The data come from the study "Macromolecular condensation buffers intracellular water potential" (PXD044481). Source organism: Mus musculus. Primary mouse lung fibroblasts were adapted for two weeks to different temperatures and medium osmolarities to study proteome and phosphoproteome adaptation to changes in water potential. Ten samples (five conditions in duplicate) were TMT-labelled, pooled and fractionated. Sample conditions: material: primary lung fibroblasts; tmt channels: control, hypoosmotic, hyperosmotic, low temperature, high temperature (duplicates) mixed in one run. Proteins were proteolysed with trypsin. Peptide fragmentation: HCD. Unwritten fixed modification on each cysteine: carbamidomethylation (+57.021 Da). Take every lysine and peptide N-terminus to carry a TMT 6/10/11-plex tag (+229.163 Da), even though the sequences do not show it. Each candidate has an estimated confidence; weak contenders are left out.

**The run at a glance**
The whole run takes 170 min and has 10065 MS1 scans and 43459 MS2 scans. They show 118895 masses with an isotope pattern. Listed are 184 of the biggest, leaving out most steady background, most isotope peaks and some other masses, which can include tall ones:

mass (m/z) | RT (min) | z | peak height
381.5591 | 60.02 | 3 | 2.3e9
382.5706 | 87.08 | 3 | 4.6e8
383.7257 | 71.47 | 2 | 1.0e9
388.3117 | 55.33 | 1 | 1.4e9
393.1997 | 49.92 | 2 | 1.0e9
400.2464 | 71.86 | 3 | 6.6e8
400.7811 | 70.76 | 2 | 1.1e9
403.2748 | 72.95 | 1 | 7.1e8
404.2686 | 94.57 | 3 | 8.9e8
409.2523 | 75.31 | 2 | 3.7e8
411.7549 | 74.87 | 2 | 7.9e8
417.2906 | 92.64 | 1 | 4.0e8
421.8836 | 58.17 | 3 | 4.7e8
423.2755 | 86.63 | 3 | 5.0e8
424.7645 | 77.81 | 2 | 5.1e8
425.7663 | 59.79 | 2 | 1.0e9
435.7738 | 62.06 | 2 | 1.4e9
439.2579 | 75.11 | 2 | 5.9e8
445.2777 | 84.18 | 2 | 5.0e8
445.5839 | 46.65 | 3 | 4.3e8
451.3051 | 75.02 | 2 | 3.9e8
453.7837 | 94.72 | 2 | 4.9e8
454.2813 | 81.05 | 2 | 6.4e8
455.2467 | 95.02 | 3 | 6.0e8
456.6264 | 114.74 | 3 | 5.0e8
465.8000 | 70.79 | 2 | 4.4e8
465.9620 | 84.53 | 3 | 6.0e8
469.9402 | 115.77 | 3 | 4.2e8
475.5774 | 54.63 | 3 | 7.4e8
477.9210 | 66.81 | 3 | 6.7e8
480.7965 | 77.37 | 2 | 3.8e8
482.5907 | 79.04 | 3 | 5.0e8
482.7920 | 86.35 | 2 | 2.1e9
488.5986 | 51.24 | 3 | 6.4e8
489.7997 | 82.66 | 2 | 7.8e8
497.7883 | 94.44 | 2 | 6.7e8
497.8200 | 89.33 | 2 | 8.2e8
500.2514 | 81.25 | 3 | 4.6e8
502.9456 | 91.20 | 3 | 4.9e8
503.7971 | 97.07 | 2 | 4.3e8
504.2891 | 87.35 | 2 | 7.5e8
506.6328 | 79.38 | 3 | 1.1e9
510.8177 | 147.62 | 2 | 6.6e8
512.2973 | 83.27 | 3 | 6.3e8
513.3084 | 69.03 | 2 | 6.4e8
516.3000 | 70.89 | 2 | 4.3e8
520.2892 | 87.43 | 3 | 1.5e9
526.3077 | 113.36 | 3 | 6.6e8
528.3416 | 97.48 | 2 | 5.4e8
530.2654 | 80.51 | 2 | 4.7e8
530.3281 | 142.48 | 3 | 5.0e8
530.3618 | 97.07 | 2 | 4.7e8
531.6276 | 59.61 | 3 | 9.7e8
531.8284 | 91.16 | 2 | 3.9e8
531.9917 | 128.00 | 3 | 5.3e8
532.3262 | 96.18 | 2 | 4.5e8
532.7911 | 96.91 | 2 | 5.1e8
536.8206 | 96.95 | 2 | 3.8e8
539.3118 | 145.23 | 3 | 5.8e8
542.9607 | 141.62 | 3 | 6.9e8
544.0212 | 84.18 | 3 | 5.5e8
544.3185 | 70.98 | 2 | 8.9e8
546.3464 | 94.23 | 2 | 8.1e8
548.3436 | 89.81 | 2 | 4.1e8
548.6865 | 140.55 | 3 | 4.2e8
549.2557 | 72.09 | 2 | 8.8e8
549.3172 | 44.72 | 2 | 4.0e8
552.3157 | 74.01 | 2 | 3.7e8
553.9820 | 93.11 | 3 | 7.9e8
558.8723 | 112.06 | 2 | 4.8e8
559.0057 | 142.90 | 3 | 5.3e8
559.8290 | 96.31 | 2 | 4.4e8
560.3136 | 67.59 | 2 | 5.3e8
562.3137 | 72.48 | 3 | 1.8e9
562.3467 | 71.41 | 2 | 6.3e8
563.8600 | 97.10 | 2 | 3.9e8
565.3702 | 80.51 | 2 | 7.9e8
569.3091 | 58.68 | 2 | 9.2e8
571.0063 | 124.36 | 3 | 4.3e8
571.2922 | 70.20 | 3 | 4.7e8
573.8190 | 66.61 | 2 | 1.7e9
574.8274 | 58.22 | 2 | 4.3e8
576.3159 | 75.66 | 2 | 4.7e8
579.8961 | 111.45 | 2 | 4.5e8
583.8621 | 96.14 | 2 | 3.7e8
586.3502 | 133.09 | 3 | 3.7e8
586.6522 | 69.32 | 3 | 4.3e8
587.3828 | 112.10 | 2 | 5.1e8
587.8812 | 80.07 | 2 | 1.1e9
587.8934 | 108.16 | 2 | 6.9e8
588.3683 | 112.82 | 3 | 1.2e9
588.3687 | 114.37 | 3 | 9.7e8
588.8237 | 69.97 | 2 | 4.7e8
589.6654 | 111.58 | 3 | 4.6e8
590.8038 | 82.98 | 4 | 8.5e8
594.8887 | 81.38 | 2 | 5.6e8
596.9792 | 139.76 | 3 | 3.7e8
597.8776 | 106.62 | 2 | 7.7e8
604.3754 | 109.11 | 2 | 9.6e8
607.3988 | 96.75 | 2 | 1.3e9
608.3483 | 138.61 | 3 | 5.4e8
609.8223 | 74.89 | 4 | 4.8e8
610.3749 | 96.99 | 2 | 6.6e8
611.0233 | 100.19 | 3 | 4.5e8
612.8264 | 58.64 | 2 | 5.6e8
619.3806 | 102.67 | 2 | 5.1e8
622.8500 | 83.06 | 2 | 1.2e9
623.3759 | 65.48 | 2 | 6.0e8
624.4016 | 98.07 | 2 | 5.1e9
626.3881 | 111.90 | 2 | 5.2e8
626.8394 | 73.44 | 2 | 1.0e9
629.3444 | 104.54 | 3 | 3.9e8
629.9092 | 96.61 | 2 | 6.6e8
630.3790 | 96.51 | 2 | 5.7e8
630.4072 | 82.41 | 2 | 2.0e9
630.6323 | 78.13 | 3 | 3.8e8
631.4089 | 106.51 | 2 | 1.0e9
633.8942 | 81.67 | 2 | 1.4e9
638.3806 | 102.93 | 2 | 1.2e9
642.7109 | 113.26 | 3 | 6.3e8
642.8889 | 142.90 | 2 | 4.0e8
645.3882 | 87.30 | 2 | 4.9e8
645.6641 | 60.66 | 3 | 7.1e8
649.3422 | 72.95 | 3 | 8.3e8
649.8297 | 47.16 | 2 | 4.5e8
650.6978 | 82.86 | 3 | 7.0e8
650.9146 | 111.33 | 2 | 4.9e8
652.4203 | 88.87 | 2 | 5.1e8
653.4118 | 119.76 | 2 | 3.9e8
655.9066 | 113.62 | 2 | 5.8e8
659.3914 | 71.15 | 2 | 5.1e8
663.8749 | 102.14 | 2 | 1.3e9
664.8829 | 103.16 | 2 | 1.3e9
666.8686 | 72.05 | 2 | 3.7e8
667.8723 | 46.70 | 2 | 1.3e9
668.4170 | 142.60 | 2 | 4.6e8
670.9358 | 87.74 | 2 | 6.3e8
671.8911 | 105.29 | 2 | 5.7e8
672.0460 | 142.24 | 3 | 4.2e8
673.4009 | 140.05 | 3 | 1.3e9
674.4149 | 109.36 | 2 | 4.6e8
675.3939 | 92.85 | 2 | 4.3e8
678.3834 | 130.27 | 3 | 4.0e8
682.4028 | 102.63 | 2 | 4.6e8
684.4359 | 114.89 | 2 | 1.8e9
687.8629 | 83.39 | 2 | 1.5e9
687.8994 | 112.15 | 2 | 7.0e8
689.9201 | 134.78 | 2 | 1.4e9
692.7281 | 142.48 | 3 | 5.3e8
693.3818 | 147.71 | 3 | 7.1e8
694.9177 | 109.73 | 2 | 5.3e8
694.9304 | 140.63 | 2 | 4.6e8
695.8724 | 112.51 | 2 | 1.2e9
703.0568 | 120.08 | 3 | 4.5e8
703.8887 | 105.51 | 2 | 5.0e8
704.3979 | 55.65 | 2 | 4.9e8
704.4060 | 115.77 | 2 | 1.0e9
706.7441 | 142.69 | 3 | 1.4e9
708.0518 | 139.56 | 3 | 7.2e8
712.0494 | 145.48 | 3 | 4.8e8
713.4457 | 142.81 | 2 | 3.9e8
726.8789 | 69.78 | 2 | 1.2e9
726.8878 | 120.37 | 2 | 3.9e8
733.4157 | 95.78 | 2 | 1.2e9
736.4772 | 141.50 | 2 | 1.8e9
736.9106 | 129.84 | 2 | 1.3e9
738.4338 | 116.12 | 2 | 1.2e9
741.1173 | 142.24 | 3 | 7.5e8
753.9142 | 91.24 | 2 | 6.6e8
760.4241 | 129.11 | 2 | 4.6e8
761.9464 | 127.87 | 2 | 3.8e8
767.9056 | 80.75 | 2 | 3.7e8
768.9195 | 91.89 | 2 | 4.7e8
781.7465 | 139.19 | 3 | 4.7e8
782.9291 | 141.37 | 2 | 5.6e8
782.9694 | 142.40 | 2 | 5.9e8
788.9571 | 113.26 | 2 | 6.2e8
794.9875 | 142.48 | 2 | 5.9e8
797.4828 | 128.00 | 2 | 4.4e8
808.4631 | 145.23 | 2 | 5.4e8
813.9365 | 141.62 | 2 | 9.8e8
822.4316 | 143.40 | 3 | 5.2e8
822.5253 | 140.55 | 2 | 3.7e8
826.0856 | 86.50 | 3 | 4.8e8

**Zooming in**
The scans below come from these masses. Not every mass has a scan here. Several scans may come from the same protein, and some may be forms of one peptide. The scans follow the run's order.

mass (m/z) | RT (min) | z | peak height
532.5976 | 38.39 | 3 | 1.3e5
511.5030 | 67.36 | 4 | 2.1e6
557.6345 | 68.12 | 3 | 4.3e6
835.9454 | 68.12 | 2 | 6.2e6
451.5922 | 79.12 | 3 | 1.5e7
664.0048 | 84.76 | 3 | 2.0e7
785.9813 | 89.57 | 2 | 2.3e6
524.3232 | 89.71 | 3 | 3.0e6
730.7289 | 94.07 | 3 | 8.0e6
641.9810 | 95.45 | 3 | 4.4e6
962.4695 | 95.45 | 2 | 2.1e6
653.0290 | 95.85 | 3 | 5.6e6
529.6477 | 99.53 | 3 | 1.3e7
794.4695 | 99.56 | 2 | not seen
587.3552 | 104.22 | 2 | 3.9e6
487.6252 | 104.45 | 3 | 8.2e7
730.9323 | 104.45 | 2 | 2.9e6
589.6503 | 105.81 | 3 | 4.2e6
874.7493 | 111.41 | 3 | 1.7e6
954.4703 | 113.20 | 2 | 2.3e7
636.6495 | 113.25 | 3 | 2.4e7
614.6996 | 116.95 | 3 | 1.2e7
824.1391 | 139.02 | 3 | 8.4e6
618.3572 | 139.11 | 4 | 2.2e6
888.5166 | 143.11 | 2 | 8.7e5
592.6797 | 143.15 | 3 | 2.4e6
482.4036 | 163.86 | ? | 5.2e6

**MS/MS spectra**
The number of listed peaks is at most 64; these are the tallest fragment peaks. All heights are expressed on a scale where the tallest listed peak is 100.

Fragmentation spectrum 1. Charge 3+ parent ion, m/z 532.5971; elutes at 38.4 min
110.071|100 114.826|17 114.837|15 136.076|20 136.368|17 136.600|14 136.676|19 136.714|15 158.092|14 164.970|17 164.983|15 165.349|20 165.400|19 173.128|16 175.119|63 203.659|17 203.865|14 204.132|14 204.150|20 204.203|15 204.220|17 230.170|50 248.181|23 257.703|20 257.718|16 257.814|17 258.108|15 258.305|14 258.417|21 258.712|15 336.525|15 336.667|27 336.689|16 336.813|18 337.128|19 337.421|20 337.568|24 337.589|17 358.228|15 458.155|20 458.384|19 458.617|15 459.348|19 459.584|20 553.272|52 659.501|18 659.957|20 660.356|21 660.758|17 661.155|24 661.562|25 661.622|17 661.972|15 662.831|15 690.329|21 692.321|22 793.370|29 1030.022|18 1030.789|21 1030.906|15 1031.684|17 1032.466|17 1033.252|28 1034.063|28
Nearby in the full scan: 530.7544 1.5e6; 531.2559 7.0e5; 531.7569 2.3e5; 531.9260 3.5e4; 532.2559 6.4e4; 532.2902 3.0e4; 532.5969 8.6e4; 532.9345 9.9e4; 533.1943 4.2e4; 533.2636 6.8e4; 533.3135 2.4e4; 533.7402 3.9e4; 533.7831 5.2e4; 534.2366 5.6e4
Proposed peptides:
1. QCSSTLHSGAYR, probability 0.98
Peak labels: 110.071 (imm H) | 136.076 (imm Y) | 158.092 (y1-17) | 175.119 (y1) | 230.170 (whole tag) | 336.667 (y6-18(2+)) | 358.228 (b1) | 553.272 (y5) | 690.329 (y6) | 692.321 (b4) | 793.370 (b5)

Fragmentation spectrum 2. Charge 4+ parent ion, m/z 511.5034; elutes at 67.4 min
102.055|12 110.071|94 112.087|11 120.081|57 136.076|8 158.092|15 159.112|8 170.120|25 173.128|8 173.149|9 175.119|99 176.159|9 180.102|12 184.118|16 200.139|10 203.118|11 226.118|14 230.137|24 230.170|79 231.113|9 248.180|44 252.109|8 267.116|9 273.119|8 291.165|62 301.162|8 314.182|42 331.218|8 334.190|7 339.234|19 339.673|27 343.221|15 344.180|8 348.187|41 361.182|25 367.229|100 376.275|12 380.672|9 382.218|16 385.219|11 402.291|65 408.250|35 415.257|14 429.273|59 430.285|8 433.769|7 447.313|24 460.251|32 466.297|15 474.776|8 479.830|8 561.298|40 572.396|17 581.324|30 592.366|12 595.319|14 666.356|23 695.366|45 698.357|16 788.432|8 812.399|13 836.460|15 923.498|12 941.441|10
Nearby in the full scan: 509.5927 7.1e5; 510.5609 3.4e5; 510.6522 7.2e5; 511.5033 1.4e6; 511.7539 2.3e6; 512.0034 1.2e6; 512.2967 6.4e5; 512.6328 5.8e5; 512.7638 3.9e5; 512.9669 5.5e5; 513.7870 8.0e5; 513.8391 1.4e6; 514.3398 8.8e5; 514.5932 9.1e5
Proposed peptides:
1. HVDNIM(ox)FENHTVADR, probability 0.99
Peak labels: 102.055 (imm E) | 110.071 (imm H) | 112.087 (imm R-17) | 120.081 (imm F) | 158.092 (y1-17) | 175.119 (y1) | 184.118 (b1(2+)) | 230.170 (whole tag) | 252.109 (int. NH) | 273.119 (y2-17) | 291.165 (b3(2+)) | 339.234 (a1) | 339.673 (b4-17(2+)) | 348.187 (b4(2+)) | 361.182 (y3) | 367.229 (b1) | 460.251 (y4) | 466.297 (b2) | 561.298 (y5) | 581.324 (b3) | 695.366 (b4) | 698.357 (y6) | 812.399 (y7) | 941.441 (y8)

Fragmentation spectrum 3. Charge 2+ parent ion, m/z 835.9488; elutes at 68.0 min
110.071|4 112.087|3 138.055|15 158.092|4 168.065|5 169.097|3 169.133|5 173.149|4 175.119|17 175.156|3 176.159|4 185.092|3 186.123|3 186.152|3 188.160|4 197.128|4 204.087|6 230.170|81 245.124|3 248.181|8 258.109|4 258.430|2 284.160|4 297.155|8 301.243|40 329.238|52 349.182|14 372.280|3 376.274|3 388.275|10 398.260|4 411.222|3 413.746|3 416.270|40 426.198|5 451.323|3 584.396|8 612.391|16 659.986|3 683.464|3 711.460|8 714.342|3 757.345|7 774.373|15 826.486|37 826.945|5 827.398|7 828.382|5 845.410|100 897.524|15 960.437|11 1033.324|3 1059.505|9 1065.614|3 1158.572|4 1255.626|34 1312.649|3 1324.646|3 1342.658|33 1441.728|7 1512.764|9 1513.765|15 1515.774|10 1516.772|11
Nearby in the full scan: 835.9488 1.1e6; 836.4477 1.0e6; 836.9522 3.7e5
Proposed peptides:
1. VSPVVDAPAQESSR, probability 0.99
Peak labels: 112.087 (imm R-17) | 158.092 (y1-17) | 169.097 (int. AP) | 169.133 (int. PV-28) | 175.119 (y1) | 185.092 (int. SP) | 197.128 (int. PV) | 230.170 (whole tag) | 245.124 (y2-17) | 258.109 (int. QE) | 284.160 (int. SPV) | 297.155 (int. PAQ) | 301.243 (a1) | 329.238 (b1) | 349.182 (y3) | 388.275 (a2) | 398.260 (b2-18) | 411.222 (int. PVVD) | 416.270 (b2) | 426.198 (int. PAQE) | 584.396 (a4) | 612.391 (b4) | 683.464 (a5) | 711.460 (b5) | 757.345 (y7-17) | 774.373 (y7) | 826.486 (b6) | 826.945 (prec-18(2+)) | 827.398 (y8-18) | 828.382 (y8-17) | 845.410 (y8) | 897.524 (b7) | 960.437 (y9) | 1059.505 (y10) | 1065.614 (b9) | 1158.572 (y11) | 1255.626 (y12) | 1324.646 (y13-18) | 1342.658 (y13)

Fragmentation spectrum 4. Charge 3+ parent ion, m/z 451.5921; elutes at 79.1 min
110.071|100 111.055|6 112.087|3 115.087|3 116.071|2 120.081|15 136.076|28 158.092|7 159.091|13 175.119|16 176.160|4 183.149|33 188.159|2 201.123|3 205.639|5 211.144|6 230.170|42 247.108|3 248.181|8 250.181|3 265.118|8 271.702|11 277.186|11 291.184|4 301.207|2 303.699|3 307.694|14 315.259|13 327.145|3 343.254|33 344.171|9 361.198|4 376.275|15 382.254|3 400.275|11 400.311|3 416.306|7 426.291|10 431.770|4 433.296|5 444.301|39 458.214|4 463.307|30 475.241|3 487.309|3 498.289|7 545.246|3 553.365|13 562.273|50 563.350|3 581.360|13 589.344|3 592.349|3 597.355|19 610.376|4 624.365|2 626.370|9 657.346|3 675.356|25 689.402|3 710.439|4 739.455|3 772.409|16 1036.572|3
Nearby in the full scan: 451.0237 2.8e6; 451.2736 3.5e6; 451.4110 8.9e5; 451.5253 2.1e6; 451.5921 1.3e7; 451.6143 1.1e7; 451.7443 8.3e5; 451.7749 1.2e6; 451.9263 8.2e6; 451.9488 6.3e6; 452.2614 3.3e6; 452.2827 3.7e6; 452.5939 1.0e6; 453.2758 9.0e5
Proposed peptides:
1. LTHPISNWR, probability 0.99
Peak labels: 110.071 (imm H) | 112.087 (imm R-17) | 158.092 (y1-17) | 159.091 (imm W) | 175.119 (y1) | 183.149 (int. PI-28) | 201.123 (int. IS) | 211.144 (int. PI) | 230.170 (whole tag) | 291.184 (b3(2+)) | 315.259 (a1) | 343.254 (b1) | 344.171 (y2-17) | 361.198 (y2) | 416.306 (a2) | 426.291 (b2-18) | 444.301 (b2) | 458.214 (y3-17) | 475.241 (y3) | 545.246 (y4-17) | 553.365 (a3) | 562.273 (y4) | 563.350 (b3-18) | 581.360 (b3) | 657.346 (y5-18) | 675.356 (y5) | 772.409 (y6)

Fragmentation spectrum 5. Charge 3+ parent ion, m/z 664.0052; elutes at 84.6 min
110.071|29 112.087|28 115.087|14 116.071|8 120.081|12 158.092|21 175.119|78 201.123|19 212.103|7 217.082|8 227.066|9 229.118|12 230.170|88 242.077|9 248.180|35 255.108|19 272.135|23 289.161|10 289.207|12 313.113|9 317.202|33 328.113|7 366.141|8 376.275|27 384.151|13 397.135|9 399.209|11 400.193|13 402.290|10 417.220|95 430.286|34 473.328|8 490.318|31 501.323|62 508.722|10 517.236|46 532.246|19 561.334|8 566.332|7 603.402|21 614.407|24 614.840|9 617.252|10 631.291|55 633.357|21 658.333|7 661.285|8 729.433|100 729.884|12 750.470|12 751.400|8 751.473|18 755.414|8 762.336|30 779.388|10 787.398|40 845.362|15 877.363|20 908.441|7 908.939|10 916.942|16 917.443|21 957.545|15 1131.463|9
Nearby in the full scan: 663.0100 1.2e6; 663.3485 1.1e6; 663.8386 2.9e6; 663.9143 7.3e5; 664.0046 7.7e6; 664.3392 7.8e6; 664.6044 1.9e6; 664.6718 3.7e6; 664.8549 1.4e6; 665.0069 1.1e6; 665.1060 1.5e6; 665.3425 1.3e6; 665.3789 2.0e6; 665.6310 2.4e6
Proposed peptides:
1. SLALDIDRDTEDQNR, probability 0.99
Peak labels: 112.087 (imm R-17) | 158.092 (y1-17) | 175.119 (y1) | 201.123 (int. LD-28) | 217.082 (int. DT) | 229.118 (int. LD) | 230.170 (whole tag) | 272.135 (y2-17) | 289.161 (y2) | 289.207 (a1) | 317.202 (b1) | 399.209 (y3-18) | 400.193 (y3-17) | 402.290 (a2) | 417.220 (y3) | 430.286 (b2) | 473.328 (a3) | 501.323 (b3) | 508.722 (y8-17(2+)) | 517.236 (y8(2+)) | 532.246 (y4) | 614.407 (b4) | 614.840 (b9(2+)) | 631.291 (y10(2+)) | 658.333 (prec-17(3+)) | 661.285 (y5) | 729.433 (b5) | 729.884 (b11(2+)) | 762.336 (y6) | 787.398 (b12(2+)) | 877.363 (y7) | 908.441 (b14(2+)) | 908.939 (b14(2+) M+1) | 957.545 (b7) | 1131.463 (y9-17)

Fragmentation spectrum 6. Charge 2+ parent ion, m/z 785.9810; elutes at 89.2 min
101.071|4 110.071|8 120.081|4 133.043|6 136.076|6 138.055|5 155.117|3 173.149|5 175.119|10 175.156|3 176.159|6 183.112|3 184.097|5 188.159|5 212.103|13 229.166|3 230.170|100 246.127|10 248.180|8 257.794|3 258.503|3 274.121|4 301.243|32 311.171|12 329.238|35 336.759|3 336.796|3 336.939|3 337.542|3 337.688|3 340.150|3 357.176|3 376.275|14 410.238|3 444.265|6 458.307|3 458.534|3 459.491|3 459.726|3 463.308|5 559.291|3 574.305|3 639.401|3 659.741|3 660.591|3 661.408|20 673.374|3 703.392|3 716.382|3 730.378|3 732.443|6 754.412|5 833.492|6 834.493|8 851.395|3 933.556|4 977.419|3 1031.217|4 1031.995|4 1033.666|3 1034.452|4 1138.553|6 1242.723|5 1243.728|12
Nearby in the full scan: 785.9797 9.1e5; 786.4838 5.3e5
Proposed peptides:
1. VPNVVTAPTSK, probability 0.99
Peak labels: 230.170 (whole tag) | 301.243 (a1) | 311.171 (int. PNV) | 329.238 (b1) | 357.176 (int. APTS) | 376.275 (y1) | 410.238 (int. PNVV) | 463.308 (y2) | 639.401 (b4) | 661.408 (y4) | 732.443 (y5) | 833.492 (y6) | 1242.723 (y10)

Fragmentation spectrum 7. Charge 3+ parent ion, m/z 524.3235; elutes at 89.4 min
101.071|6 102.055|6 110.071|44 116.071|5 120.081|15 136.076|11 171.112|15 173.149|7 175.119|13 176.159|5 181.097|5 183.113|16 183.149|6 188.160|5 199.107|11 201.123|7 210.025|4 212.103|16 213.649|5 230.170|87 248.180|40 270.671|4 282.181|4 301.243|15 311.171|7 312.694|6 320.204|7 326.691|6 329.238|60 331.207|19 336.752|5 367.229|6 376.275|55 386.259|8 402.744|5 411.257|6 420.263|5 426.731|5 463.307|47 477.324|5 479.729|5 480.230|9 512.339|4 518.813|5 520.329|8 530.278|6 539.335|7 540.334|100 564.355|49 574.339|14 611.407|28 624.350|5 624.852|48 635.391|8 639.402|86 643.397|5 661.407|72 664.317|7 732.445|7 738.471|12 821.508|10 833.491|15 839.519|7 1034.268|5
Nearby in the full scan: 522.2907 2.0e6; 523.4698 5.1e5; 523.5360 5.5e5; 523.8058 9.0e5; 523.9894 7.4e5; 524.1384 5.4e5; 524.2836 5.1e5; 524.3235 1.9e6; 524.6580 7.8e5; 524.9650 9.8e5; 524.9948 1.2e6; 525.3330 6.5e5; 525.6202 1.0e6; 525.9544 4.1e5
Same neutral mass as scan 6, at another charge and at about the same time. Recurring here: that scan's b1, b4, y1, y2, y4, y5 and y6.
Proposed peptides:
1. VPNVVTAPTSK, probability 0.99
Peak labels: 171.112 (int. PT-28) | 181.097 (int. PT-18) | 183.113 (int. VT-18) | 199.107 (int. PT) | 201.123 (int. VT) | 212.103 (int. PN) | 230.170 (whole tag) | 301.243 (a1) | 311.171 (int. PNV) | 329.238 (b1) | 331.207 (y4(2+)) | 376.275 (y1) | 463.307 (y2) | 512.339 (a3) | 540.334 (b3) | 564.355 (y3) | 611.407 (a4) | 639.402 (b4) | 643.397 (y4-18) | 661.407 (y4) | 732.445 (y5) | 738.471 (b5) | 821.508 (b6-18) | 833.491 (y6) | 839.519 (b6)

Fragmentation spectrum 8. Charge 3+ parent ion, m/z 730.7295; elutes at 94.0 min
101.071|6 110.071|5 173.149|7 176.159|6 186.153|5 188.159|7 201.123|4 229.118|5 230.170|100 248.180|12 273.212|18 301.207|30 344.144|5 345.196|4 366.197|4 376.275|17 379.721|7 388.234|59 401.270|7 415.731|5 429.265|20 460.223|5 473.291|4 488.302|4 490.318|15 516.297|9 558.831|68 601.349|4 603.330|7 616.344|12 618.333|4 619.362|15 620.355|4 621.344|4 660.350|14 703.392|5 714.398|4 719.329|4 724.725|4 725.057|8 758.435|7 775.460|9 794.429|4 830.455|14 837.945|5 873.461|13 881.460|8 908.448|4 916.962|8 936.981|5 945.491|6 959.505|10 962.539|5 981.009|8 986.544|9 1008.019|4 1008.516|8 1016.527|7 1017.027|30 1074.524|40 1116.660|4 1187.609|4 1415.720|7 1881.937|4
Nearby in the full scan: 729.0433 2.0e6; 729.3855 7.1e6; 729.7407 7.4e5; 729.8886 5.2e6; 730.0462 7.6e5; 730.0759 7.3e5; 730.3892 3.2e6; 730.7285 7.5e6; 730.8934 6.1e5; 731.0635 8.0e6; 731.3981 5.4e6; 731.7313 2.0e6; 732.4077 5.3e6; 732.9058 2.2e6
Proposed peptides:
1. AQSSGAVEDILDRENK, probability 0.99
Peak labels: 101.071 (imm Q) | 201.123 (int. VE-28) | 229.118 (int. VE) | 230.170 (whole tag) | 273.212 (a1) | 301.207 (b1) | 344.144 (int. VED) | 376.275 (y1) | 379.721 (y4-17(2+)) | 388.234 (y4(2+)) | 401.270 (a2) | 429.265 (b2) | 473.291 (y2-17) | 488.302 (a3) | 490.318 (y2) | 516.297 (b3) | 558.831 (y7(2+)) | 601.349 (y3-18) | 603.330 (b4) | 616.344 (y8(2+)) | 619.362 (y3) | 660.350 (b5) | 724.725 (prec-18(3+)) | 725.057 (prec-17(3+)) | 758.435 (y4-17) | 775.460 (y4) | 794.429 (y12(2+)) | 830.455 (b7) | 837.945 (y13(2+)) | 873.461 (y5-17) | 881.460 (y14(2+)) | 936.981 (y15-17(2+)) | 945.491 (y15(2+)) | 959.505 (b8) | 986.544 (y6-17) | 1074.524 (b9) | 1116.660 (y7) | 1187.609 (b10) | 1415.720 (b12)

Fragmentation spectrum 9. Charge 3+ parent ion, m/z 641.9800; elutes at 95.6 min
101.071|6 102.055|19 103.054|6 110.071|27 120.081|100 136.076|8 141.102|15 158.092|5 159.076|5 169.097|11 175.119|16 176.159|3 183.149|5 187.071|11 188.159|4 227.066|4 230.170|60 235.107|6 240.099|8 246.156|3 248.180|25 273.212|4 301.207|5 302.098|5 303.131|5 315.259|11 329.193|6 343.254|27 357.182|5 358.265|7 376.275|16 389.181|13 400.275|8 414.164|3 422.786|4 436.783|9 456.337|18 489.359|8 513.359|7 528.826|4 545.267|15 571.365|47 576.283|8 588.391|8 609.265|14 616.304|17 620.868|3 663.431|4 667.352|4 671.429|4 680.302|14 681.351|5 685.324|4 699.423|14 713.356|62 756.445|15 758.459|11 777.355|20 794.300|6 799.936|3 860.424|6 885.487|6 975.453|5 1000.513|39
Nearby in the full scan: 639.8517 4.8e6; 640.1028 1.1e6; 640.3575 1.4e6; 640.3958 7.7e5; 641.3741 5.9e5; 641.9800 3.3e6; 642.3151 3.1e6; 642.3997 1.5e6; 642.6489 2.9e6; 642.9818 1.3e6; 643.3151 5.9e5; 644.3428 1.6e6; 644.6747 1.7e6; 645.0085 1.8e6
Proposed peptides:
1. ILDQGEDFPASEM(ox)AR, probability 0.99
Peak labels: 101.071 (imm Q) | 102.055 (imm E) | 120.081 (imm F) | 141.102 (int. PA-28) | 158.092 (y1-17) | 159.076 (int. AS) | 169.097 (int. PA) | 175.119 (y1) | 187.071 (int. GE) | 230.170 (whole tag) | 246.156 (y2) | 302.098 (int. GED) | 315.259 (a1) | 329.193 (y3-64) | 343.254 (b1) | 357.182 (y7-64(2+)) | 389.181 (y7(2+)) | 456.337 (b2) | 545.267 (y5-64) | 571.365 (b3) | 609.265 (y5) | 616.304 (y6-64) | 671.429 (a4) | 680.302 (y6) | 699.423 (b4) | 713.356 (y7-64) | 756.445 (b5) | 777.355 (y7) | 860.424 (y8-64) | 885.487 (b6) | 975.453 (y9-64) | 1000.513 (b7)

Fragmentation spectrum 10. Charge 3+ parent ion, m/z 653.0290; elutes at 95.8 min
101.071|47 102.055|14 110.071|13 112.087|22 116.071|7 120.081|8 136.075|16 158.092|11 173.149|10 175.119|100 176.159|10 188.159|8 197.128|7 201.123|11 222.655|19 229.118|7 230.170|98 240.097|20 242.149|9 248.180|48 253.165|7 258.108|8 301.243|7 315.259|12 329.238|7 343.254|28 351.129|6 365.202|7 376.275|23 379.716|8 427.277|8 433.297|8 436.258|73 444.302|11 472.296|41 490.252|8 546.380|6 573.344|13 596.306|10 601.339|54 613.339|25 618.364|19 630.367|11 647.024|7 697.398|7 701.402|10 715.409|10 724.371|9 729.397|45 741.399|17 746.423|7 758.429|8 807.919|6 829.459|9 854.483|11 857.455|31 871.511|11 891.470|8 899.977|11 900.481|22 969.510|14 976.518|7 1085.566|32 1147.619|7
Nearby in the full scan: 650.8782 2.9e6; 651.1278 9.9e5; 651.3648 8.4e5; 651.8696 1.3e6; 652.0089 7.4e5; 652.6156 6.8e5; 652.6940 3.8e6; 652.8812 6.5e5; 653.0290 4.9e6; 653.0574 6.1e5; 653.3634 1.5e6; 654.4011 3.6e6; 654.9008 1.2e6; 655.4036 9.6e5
Proposed peptides:
1. LEEQQLDLQGELRR as its M+1 isotope, probability 0.99
Peak labels: 101.071 (imm Q) | 102.055 (imm E) | 112.087 (imm R-17) | 158.092 (y1-17) | 175.119 (y1) | 201.123 (int. LD-28) | 222.655 (y3(2+)) | 229.118 (int. LD) | 230.170 (whole tag) | 240.097 (int. EQ-18) | 242.149 (int. QL) | 258.108 (int. EQ) | 315.259 (a1) | 343.254 (b1) | 379.716 (y6(2+)) | 427.277 (y3-17) | 436.258 (y7(2+)) | 444.302 (y3) | 472.296 (b2) | 573.344 (y4) | 601.339 (b3) | 613.339 (y5-17) | 630.367 (y5) | 647.024 (prec-17(3+)) | 701.402 (a4) | 729.397 (b4) | 741.399 (y6-17) | 758.429 (y6) | 829.459 (a5) | 854.483 (y7-17) | 857.455 (b5) | 871.511 (y7) | 969.510 (y8-17) | 1085.566 (b7)

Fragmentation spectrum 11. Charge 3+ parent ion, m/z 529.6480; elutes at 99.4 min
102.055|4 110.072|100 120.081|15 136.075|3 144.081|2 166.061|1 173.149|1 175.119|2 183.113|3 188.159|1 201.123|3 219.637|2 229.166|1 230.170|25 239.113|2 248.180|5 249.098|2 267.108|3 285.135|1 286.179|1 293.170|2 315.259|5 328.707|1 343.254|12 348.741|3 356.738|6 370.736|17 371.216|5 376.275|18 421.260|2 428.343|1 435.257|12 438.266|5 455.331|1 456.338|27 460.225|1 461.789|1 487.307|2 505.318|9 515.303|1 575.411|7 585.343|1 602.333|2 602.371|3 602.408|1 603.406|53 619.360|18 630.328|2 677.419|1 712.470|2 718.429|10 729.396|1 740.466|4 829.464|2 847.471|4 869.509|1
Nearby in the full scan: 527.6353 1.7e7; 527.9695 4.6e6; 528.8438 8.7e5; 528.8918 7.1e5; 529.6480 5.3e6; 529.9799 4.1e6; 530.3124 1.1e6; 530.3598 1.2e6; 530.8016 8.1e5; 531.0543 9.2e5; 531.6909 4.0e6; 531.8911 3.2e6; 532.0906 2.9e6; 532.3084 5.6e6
Proposed peptides:
1. ILFHEVNEK, probability 0.99
Peak labels: 102.055 (imm E) | 110.072 (imm H) | 120.081 (imm F) | 230.170 (whole tag) | 239.113 (int. HE-28) | 249.098 (int. HE-18) | 267.108 (int. HE) | 285.135 (int. FH) | 315.259 (a1) | 343.254 (b1) | 370.736 (b4(2+)) | 376.275 (y1) | 428.343 (a2) | 435.257 (b5(2+)) | 456.338 (b2) | 487.307 (y2-18) | 505.318 (y2) | 575.411 (a3) | 602.333 (y3-17) | 603.406 (b3) | 619.360 (y3) | 712.470 (a4) | 718.429 (y4) | 740.466 (b4) | 829.464 (y5-18) | 847.471 (y5) | 869.509 (b5)

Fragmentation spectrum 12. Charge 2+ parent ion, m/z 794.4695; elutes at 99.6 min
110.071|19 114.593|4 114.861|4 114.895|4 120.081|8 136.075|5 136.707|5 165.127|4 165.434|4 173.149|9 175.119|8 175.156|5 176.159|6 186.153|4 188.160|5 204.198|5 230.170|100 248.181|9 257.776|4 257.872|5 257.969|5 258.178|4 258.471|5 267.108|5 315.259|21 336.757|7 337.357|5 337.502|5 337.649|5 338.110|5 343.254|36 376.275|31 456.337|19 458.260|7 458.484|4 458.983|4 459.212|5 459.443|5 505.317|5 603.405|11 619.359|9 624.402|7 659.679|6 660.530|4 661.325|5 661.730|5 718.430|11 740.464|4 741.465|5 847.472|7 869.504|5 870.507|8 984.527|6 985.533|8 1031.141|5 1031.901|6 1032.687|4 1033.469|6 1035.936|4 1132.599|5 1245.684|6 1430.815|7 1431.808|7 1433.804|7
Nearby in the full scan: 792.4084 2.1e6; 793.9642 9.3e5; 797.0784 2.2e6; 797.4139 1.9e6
Proposed peptides:
1. ILFHEVNEK as its M+1 isotope, probability 0.99
Peak labels: 110.071 (imm H) | 120.081 (imm F) | 230.170 (whole tag) | 315.259 (a1) | 343.254 (b1) | 376.275 (y1) | 456.337 (b2) | 505.317 (y2) | 603.405 (b3) | 619.359 (y3) | 718.430 (y4) | 740.464 (b4) | 741.465 (b4 M+1) | 847.472 (y5) | 869.504 (b5) | 870.507 (b5 M+1) | 984.527 (y6) | 985.533 (y6 M+1)

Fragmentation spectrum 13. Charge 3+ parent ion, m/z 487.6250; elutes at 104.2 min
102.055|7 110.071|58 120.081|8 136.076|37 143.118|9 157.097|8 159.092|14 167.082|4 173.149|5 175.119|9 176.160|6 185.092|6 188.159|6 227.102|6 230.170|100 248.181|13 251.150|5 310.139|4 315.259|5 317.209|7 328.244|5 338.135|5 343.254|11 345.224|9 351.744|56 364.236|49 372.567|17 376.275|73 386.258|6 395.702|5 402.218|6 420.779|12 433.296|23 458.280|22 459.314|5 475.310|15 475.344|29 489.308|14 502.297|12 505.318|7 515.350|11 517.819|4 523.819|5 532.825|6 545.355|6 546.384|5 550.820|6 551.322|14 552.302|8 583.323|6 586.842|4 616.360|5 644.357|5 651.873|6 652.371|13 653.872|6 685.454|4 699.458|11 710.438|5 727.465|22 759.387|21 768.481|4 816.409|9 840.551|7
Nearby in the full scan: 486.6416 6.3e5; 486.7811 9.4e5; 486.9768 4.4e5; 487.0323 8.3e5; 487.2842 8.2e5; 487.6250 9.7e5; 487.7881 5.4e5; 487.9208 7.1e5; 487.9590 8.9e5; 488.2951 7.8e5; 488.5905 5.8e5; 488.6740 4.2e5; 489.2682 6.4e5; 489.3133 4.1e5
Proposed peptides:
1. LDWDGIRK, probability 0.98
Peak labels: 159.092 (imm W) | 230.170 (whole tag) | 315.259 (a1) | 343.254 (b1) | 351.744 (y4(2+)) | 376.275 (y1) | 458.280 (b2) | 502.297 (y6(2+)) | 515.350 (y2-17) | 616.360 (a3) | 644.357 (b3) | 685.454 (y4-17) | 759.387 (b4) | 816.409 (b5)

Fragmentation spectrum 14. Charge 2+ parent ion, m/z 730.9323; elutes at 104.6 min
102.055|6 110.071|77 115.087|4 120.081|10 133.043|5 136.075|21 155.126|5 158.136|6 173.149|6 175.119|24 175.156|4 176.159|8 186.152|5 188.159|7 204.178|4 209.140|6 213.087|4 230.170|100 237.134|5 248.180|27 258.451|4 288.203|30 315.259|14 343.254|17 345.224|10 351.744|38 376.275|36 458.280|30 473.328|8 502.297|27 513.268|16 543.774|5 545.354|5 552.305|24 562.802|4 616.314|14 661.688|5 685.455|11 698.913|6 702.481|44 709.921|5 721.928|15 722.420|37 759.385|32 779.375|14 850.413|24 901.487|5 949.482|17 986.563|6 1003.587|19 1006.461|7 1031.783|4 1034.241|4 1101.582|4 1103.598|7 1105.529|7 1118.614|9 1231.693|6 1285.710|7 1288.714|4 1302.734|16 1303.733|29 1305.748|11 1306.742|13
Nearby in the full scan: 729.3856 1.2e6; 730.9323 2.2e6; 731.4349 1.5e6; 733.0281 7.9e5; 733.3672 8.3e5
Same neutral mass as scan 13, at another charge and at about the same time. Recurring here: that scan's b1, b2, b4, y1, y4(2+) and y6(2+).
Proposed peptides:
1. LDWDGIRK, probability 0.90
Peak labels: 230.170 (whole tag) | 315.259 (a1) | 343.254 (b1) | 351.744 (y4(2+)) | 376.275 (y1) | 458.280 (b2) | 502.297 (y6(2+)) | 685.455 (y4-17) | 702.481 (y4) | 721.928 (prec-18(2+)) | 722.420 (prec-17(2+)) | 759.385 (b4) | 986.563 (y6-17) | 1003.587 (y6) | 1101.582 (y7-17) | 1118.614 (y7)

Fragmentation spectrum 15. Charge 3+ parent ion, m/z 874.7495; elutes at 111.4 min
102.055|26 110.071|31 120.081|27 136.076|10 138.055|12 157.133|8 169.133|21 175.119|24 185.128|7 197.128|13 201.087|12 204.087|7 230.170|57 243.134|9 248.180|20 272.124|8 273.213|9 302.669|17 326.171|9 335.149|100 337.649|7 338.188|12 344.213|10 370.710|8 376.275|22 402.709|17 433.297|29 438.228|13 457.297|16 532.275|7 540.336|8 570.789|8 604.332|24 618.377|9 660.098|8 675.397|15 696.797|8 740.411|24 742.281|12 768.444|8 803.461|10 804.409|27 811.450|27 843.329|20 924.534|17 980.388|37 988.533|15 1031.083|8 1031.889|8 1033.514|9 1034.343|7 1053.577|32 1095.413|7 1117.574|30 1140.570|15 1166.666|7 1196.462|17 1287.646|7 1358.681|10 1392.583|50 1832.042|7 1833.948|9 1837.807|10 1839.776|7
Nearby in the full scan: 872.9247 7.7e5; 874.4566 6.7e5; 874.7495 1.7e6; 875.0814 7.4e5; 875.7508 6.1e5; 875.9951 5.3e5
Proposed peptides:
1. NLM(ox)AEALEIPVTDHTYEDCR, probability 0.99
Peak labels: 102.055 (imm E) | 110.071 (imm H) | 136.076 (imm Y) | 157.133 (int. AL-28) | 169.133 (int. PV-28) | 175.119 (y1) | 185.128 (int. AL) | 197.128 (int. PV) | 201.087 (int. AE) | 230.170 (whole tag) | 243.134 (int. LE) | 272.124 (int. AEA) | 335.149 (y2) | 344.213 (b1) | 457.297 (b2) | 540.336 (b3-64) | 604.332 (b3) | 696.797 (y11(2+)) | 740.411 (b5-64) | 742.281 (y5) | 804.409 (b5) | 811.450 (b6-64) | 843.329 (y6) | 924.534 (b7-64) | 980.388 (y7) | 988.533 (b7) | 1053.577 (b8-64) | 1095.413 (y8) | 1117.574 (b8) | 1166.666 (b9-64) | 1196.462 (y9) | 1392.583 (y11)

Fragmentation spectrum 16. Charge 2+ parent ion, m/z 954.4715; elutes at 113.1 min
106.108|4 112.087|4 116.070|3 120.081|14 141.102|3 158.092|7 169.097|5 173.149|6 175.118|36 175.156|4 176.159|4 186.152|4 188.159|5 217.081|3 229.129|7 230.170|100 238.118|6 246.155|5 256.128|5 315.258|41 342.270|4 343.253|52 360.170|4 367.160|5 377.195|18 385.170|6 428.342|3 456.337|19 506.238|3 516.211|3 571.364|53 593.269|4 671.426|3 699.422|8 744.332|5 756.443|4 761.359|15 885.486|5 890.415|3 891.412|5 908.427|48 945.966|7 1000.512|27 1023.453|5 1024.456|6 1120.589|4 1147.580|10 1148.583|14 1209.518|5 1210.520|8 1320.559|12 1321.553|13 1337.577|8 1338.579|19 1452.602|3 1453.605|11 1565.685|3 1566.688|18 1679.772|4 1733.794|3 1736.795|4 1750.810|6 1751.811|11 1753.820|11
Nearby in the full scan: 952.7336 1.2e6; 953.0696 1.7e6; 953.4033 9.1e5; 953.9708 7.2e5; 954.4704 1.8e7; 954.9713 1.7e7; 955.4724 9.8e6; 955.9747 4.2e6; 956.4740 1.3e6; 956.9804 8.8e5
Against scan 9, this peptide measures about 15.99 Da lighter. Recurring here: that scan's b2, b3, b4, b5, b6, b7, y1 and y2. Moved by the same mass: scan 9's y5 to 593.269, y7 to 761.359.
Proposed peptides:
1. ILDQGEDFPASEMAR, probability 0.99
Peak labels: 112.087 (imm R-17) | 120.081 (imm F) | 141.102 (int. PA-28) | 158.092 (y1-17) | 169.097 (int. PA) | 175.118 (y1) | 217.081 (int. SE) | 229.129 (y2-17) | 230.170 (whole tag) | 238.118 (int. PAS-18) | 246.155 (y2) | 256.128 (int. PAS) | 315.258 (a1) | 343.253 (b1) | 360.170 (y3-17) | 377.195 (y3) | 385.170 (int. PASE) | 428.342 (a2) | 456.337 (b2) | 506.238 (y4) | 516.211 (int. PASEM) | 571.364 (b3) | 593.269 (y5) | 671.426 (a4) | 699.422 (b4) | 744.332 (y7-17) | 756.443 (b5) | 761.359 (y7) | 885.486 (b6) | 890.415 (y8-18) | 908.427 (y8) | 1000.512 (b7) | 1023.453 (y9) | 1024.456 (y9 M+1) | 1147.580 (b8) | 1148.583 (b8 M+1) | 1209.518 (y11) | 1320.559 (y12-17) | 1321.553 (y12-17 M+1) | 1337.577 (y12) | 1452.602 (y13) | 1565.685 (y14)

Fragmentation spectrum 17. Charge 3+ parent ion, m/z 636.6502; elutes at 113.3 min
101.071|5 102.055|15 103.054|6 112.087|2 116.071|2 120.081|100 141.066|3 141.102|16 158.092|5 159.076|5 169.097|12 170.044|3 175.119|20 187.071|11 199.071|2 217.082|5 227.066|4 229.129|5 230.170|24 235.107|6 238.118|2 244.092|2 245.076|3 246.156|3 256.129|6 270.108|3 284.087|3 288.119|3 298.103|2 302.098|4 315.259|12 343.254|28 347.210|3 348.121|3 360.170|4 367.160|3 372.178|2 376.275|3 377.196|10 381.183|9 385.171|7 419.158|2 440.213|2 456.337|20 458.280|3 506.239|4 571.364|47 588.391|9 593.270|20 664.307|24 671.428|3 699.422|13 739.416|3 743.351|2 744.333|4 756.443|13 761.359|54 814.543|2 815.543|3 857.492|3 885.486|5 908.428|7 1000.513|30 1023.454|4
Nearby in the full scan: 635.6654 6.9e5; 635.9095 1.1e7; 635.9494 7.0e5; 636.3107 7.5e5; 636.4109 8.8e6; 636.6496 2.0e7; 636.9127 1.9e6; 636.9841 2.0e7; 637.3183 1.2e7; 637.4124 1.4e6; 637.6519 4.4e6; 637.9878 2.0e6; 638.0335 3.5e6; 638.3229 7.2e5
The same neutral mass as scan 16, at another charge and at about the same time. The peaks in common include scan 16's y1, y2, y3, y4, y5, y7, y8 and y9.
Proposed peptides:
1. ILDQGEDFPASEMAR, probability 0.99
Peak labels: 101.071 (imm Q) | 102.055 (imm E) | 112.087 (imm R-17) | 120.081 (imm F) | 141.066 (int. AS-18) | 141.102 (int. PA-28) | 158.092 (y1-17) | 159.076 (int. AS) | 169.097 (int. PA) | 175.119 (y1) | 187.071 (int. GE) | 199.071 (int. SE-18) | 217.082 (int. SE) | 227.066 (int. ED-18) | 229.129 (y2-17) | 230.170 (whole tag) | 238.118 (int. PAS-18) | 244.092 (int. DQ) | 245.076 (int. ED) | 246.156 (y2) | 256.129 (int. PAS) | 270.108 (int. ASE-18) | 284.087 (int. GED-18) | 288.119 (int. ASE) | 302.098 (int. GED) | 315.259 (a1) | 343.254 (b1) | 348.121 (int. SEM) | 360.170 (y3-17) | 372.178 (y7-18(2+)) | 377.196 (y3) | 381.183 (y7(2+)) | 385.171 (int. PASE) | 419.158 (int. ASEM) | 456.337 (b2) | 506.239 (y4) | 571.364 (b3) | 593.270 (y5) | 664.307 (y6) | 671.428 (a4) | 699.422 (b4) | 739.416 (b5-17) | 743.351 (y7-18) | 744.333 (y7-17) | 756.443 (b5) | 761.359 (y7) | 857.492 (a6) | 885.486 (b6) | 908.428 (y8) | 1000.513 (b7) | 1023.454 (y9)

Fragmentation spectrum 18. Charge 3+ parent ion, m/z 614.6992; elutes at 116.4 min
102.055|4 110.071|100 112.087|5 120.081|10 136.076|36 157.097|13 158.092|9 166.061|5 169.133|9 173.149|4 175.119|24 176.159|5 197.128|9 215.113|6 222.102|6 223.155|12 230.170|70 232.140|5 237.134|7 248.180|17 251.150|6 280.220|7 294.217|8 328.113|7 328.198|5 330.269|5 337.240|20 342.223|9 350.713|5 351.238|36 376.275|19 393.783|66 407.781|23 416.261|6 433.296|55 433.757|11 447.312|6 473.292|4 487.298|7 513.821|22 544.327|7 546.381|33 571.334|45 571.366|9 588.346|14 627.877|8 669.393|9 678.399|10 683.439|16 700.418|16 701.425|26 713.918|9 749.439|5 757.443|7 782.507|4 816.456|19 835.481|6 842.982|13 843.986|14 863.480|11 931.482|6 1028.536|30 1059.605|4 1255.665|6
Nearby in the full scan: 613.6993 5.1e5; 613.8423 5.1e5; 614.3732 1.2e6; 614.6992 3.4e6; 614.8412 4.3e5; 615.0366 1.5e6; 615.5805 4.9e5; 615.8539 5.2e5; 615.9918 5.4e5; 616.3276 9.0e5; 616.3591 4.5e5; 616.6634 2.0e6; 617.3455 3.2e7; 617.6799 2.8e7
Proposed peptides:
1. KNLPDDITAALGR, probability 0.99
Peak labels: 112.087 (imm R-17) | 158.092 (y1-17) | 175.119 (y1) | 215.113 (y2-17) | 230.170 (whole tag) | 232.140 (y2) | 294.217 (b1(2+)) | 328.113 (int. PDD) | 328.198 (y3-17) | 351.238 (b2(2+)) | 407.781 (b3(2+)) | 416.261 (y4) | 487.298 (y5) | 513.821 (b5(2+)) | 571.334 (b6(2+)) | 588.346 (y6) | 627.877 (b7(2+)) | 669.393 (b8-18(2+)) | 678.399 (b8(2+)) | 701.425 (y7) | 713.918 (b9(2+)) | 749.439 (b10(2+)) | 816.456 (y8) | 931.482 (y9) | 1028.536 (y10) | 1255.665 (y12)

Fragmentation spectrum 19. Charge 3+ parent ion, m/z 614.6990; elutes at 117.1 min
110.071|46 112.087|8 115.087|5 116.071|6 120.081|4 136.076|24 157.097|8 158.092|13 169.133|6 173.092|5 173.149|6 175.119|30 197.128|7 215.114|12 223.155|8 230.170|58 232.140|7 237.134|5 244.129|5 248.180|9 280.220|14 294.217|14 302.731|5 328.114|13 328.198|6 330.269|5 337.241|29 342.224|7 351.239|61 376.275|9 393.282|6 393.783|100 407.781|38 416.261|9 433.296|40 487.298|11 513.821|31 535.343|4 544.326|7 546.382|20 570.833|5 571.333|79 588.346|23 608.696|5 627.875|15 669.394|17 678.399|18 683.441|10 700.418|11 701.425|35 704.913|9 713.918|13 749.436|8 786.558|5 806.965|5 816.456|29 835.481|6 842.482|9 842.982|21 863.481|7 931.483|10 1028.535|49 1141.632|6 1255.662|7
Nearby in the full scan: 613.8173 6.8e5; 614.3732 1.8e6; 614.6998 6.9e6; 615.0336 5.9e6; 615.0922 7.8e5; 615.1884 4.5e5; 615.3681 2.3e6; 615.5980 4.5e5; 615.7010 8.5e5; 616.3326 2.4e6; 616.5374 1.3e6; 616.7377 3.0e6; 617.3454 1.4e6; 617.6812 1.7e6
The same precursor as scan 18. The peaks in common include scan 18's y4, y5, y6, y7, y8, y9, y10 and y12.
Proposed peptides:
1. KNLPDDITAALGR, probability 0.99
Peak labels: 112.087 (imm R-17) | 158.092 (y1-17) | 173.092 (int. TA) | 175.119 (y1) | 215.114 (y2-17) | 230.170 (whole tag) | 232.140 (y2) | 244.129 (int. TAA) | 294.217 (b1(2+)) | 328.114 (int. PDD) | 328.198 (y3-17) | 351.239 (b2(2+)) | 407.781 (b3(2+)) | 416.261 (y4) | 487.298 (y5) | 513.821 (b5(2+)) | 571.333 (b6(2+)) | 588.346 (y6) | 608.696 (prec-18(3+)) | 627.875 (b7(2+)) | 669.394 (b8-18(2+)) | 678.399 (b8(2+)) | 701.425 (y7) | 704.913 (b9-18(2+)) | 713.918 (b9(2+)) | 749.436 (b10(2+)) | 786.558 (a3) | 816.456 (y8) | 931.483 (y9) | 1028.535 (y10) | 1255.662 (y12)

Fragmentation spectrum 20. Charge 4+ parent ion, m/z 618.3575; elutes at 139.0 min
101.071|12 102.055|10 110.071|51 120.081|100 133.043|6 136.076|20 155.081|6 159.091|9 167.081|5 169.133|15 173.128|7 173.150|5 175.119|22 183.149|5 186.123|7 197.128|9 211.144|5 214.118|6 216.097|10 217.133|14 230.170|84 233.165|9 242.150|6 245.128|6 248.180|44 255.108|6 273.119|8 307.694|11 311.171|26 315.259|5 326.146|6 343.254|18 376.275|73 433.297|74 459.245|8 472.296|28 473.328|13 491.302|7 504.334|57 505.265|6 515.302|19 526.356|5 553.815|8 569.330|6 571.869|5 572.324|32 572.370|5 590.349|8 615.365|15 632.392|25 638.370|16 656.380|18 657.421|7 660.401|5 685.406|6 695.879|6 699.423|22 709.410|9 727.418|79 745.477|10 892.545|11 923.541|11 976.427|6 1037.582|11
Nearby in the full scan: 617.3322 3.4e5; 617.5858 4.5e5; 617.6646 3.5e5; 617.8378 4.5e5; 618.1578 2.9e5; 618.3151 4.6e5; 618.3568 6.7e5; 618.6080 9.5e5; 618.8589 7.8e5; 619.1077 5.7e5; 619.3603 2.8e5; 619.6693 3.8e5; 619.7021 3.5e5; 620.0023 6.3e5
Proposed peptides:
1. LEPSAPVNVGNTAVFLQAGK, probability 0.99
Peak labels: 101.071 (imm Q) | 102.055 (imm E) | 120.081 (imm F) | 169.133 (int. PV-28) | 186.123 (int. VN-28) | 197.128 (int. PV) | 214.118 (int. VN) | 216.097 (int. NT) | 230.170 (whole tag) | 242.150 (int. LQ) | 255.108 (int. GNT-18) | 273.119 (int. GNT) | 311.171 (int. PVN) | 315.259 (a1) | 343.254 (b1) | 376.275 (y1) | 433.297 (y2) | 472.296 (b2) | 504.334 (y3) | 615.365 (y4-17) | 632.392 (y4) | 638.370 (b4-18) | 656.380 (b4) | 699.423 (a5) | 709.410 (b5-18) | 727.418 (b5) | 745.477 (y5) | 892.545 (y6) | 923.541 (b7) | 1037.582 (b8)

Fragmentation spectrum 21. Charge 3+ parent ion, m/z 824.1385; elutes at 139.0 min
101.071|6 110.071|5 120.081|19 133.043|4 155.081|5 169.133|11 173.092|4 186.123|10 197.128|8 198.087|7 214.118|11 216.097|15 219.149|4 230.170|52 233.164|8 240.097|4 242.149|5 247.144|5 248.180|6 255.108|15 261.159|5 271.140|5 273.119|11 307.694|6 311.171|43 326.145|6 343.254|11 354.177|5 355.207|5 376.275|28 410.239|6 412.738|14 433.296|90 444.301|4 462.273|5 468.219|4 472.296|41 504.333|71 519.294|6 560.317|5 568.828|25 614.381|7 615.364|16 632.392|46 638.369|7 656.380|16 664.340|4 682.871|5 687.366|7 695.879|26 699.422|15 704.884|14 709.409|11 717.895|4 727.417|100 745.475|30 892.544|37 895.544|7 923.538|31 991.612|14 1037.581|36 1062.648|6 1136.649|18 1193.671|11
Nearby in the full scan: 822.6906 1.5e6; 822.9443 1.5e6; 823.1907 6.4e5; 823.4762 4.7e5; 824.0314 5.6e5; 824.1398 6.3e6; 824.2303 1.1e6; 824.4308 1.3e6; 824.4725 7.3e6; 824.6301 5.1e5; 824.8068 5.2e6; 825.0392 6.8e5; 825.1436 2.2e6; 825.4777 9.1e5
The same neutral mass as scan 20, at another charge and at about the same time. The peaks in common include that scan's b7, b8, y1, y2, y3, y4, y5 and y6.
Proposed peptides:
1. LEPSAPVNVGNTAVFLQAGK, probability 0.99
Peak labels: 101.071 (imm Q) | 120.081 (imm F) | 155.081 (int. TA-18) | 169.133 (int. PV-28) | 173.092 (int. TA) | 186.123 (int. VN-28) | 197.128 (int. PV) | 198.087 (int. NT-18) | 214.118 (int. VN) | 216.097 (int. NT) | 219.149 (int. VF-28) | 230.170 (whole tag) | 233.164 (int. FL-28) | 242.149 (int. LQ) | 247.144 (int. VF) | 255.108 (int. GNT-18) | 261.159 (int. FL) | 271.140 (int. NVG) | 273.119 (int. GNT) | 311.171 (int. PVN) | 343.254 (b1) | 376.275 (y1) | 410.239 (int. PVNV) | 433.296 (y2) | 444.301 (a2) | 472.296 (b2) | 504.333 (y3) | 614.381 (y4-18) | 615.364 (y4-17) | 632.392 (y4) | 638.369 (b4-18) | 656.380 (b4) | 699.422 (a5) | 709.409 (b5-18) | 727.417 (b5) | 745.475 (y5) | 892.544 (y6) | 895.544 (a7) | 923.538 (b7) | 991.612 (y7) | 1037.581 (b8) | 1062.648 (y8) | 1136.649 (b9) | 1193.671 (b10)

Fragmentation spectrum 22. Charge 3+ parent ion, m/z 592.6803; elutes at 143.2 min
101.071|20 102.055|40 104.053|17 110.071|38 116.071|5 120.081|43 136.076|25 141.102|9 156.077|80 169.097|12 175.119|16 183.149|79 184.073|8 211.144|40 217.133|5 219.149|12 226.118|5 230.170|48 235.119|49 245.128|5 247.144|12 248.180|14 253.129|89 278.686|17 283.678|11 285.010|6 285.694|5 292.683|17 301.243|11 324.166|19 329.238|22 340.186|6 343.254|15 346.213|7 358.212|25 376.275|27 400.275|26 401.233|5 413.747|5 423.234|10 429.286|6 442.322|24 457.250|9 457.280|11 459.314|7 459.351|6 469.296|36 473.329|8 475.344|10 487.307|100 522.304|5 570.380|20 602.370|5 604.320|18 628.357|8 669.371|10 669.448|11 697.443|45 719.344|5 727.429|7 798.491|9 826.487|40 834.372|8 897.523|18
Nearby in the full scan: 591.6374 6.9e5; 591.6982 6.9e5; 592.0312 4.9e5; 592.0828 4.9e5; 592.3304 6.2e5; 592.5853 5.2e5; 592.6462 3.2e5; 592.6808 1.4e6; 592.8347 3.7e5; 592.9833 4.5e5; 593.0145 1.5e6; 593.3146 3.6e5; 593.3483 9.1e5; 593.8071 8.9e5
Proposed peptides:
1. VASPLEAPIFVVAPH, probability 0.99
Peak labels: 102.055 (imm E) | 110.071 (imm H) | 120.081 (imm F) | 141.102 (int. AP-28) | 156.077 (y1) | 169.097 (int. AP) | 183.149 (int. PL-28) | 211.144 (int. PL) | 219.149 (int. FV-28) | 230.170 (whole tag) | 235.119 (y2-18) | 247.144 (int. FV) | 253.129 (y2) | 301.243 (a1) | 324.166 (y3) | 329.238 (b1) | 340.186 (int. PLE) | 346.213 (int. FVV) | 358.212 (int. PIF) | 400.275 (b2) | 423.234 (y4) | 457.280 (int. PIFV) | 459.314 (a3) | 469.296 (b3-18) | 487.307 (b3) | 522.304 (y5) | 669.371 (y6) | 669.448 (a5) | 697.443 (b5) | 798.491 (a6) | 826.487 (b6) | 897.523 (b7)

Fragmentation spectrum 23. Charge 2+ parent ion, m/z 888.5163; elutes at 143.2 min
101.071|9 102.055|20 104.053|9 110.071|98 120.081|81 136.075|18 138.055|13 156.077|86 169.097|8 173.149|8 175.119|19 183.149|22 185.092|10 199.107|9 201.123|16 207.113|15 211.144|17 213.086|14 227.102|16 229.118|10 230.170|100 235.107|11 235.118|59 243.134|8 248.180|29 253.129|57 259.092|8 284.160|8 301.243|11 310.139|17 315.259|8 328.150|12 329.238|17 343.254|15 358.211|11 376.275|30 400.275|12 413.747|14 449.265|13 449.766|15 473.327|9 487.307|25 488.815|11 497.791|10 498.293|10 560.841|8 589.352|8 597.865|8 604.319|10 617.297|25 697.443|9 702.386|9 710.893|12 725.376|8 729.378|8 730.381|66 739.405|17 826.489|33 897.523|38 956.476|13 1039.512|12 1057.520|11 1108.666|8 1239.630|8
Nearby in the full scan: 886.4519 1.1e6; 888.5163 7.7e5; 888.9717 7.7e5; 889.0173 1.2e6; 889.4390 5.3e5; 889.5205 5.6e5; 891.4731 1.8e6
Same neutral mass as scan 22, at another charge and at about the same time. Recurring here: scan 22's b1, b2, b3, b5, b6, b7, y1 and y2.
Proposed peptides:
1. VASPLEAPIFVVAPH, probability 0.99
Peak labels: 102.055 (imm E) | 110.071 (imm H) | 120.081 (imm F) | 156.077 (y1) | 230.170 (whole tag) | 235.118 (y2-18) | 253.129 (y2) | 301.243 (a1) | 329.238 (b1) | 358.211 (int. PIF) | 400.275 (b2) | 487.307 (b3) | 697.443 (b5) | 826.489 (b6) | 897.523 (b7)

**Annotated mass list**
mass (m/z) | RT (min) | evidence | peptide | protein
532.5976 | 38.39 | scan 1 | QCSSTLHSGAYR | Micall2
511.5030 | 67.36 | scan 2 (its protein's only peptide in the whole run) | HVDNIM(ox)FENHTVADR | Nploc4 (rests on one peptide)
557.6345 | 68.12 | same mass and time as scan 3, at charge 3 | VSPVVDAPAQESSR | Micall2
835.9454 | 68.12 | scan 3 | VSPVVDAPAQESSR | Micall2
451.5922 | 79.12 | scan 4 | LTHPISNWR | Lpcat2
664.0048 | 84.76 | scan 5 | SLALDIDRDTEDQNR | Bet1l
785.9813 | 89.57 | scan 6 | VPNVVTAPTSK | Micall2
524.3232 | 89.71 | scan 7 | VPNVVTAPTSK | Micall2
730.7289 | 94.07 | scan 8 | AQSSGAVEDILDRENK | Bet1l
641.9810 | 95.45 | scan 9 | ILDQGEDFPASEM(ox)AR | Erp29
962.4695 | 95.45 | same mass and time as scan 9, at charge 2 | ILDQGEDFPASEM(ox)AR | Erp29
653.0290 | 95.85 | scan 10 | LEEQQLDLQGELRR as its M+1 isotope | Micall2
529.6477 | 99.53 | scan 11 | ILFHEVNEK | Mlkl
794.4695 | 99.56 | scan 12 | ILFHEVNEK as its M+1 isotope | Mlkl
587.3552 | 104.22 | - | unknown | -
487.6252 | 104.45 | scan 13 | LDWDGIRK | Lpcat2
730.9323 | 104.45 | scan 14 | LDWDGIRK | Lpcat2
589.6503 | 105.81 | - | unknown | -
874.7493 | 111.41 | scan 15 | NLM(ox)AEALEIPVTDHTYEDCR | Lpcat2
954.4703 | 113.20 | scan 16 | ILDQGEDFPASEMAR | Erp29
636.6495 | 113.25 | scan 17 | ILDQGEDFPASEMAR | Erp29
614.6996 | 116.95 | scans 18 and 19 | KNLPDDITAALGR | Mlkl
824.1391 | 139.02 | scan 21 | LEPSAPVNVGNTAVFLQAGK | Micall2
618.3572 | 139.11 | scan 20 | LEPSAPVNVGNTAVFLQAGK | Micall2
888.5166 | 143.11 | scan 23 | VASPLEAPIFVVAPH | Lpcat2
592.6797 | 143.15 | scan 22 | VASPLEAPIFVVAPH | Lpcat2
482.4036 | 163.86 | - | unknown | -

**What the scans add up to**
- Scans 1, 3, 6, 7, 10, 20 and 21: 5 peptides of MICAL-like protein 2 (Micall2, Q3TN34). These scans cover residues 217-228, 458-468, 557-570, 634-653 and 913-926 of its 1009 residues.
- Scans 4, 13, 14, 15, 22 and 23: 4 peptides of Lysophosphatidylcholine acyltransferase 2 (Lpcat2, Q8BYI6). These scans cover residues 95-103, 132-146, 308-327 and 355-362 of its 544 residues.
- Scans 5 and 8: 2 peptides of BET1-like protein (Bet1l, O35153). These scans cover residues 7-22 and 37-51 of its 111 residues.
- Scans 11, 12, 18 and 19: 2 peptides of Mixed lineage kinase domain-like protein (Mlkl, Q9D2Y4). These scans cover residues 51-63 and 95-103 of its 472 residues.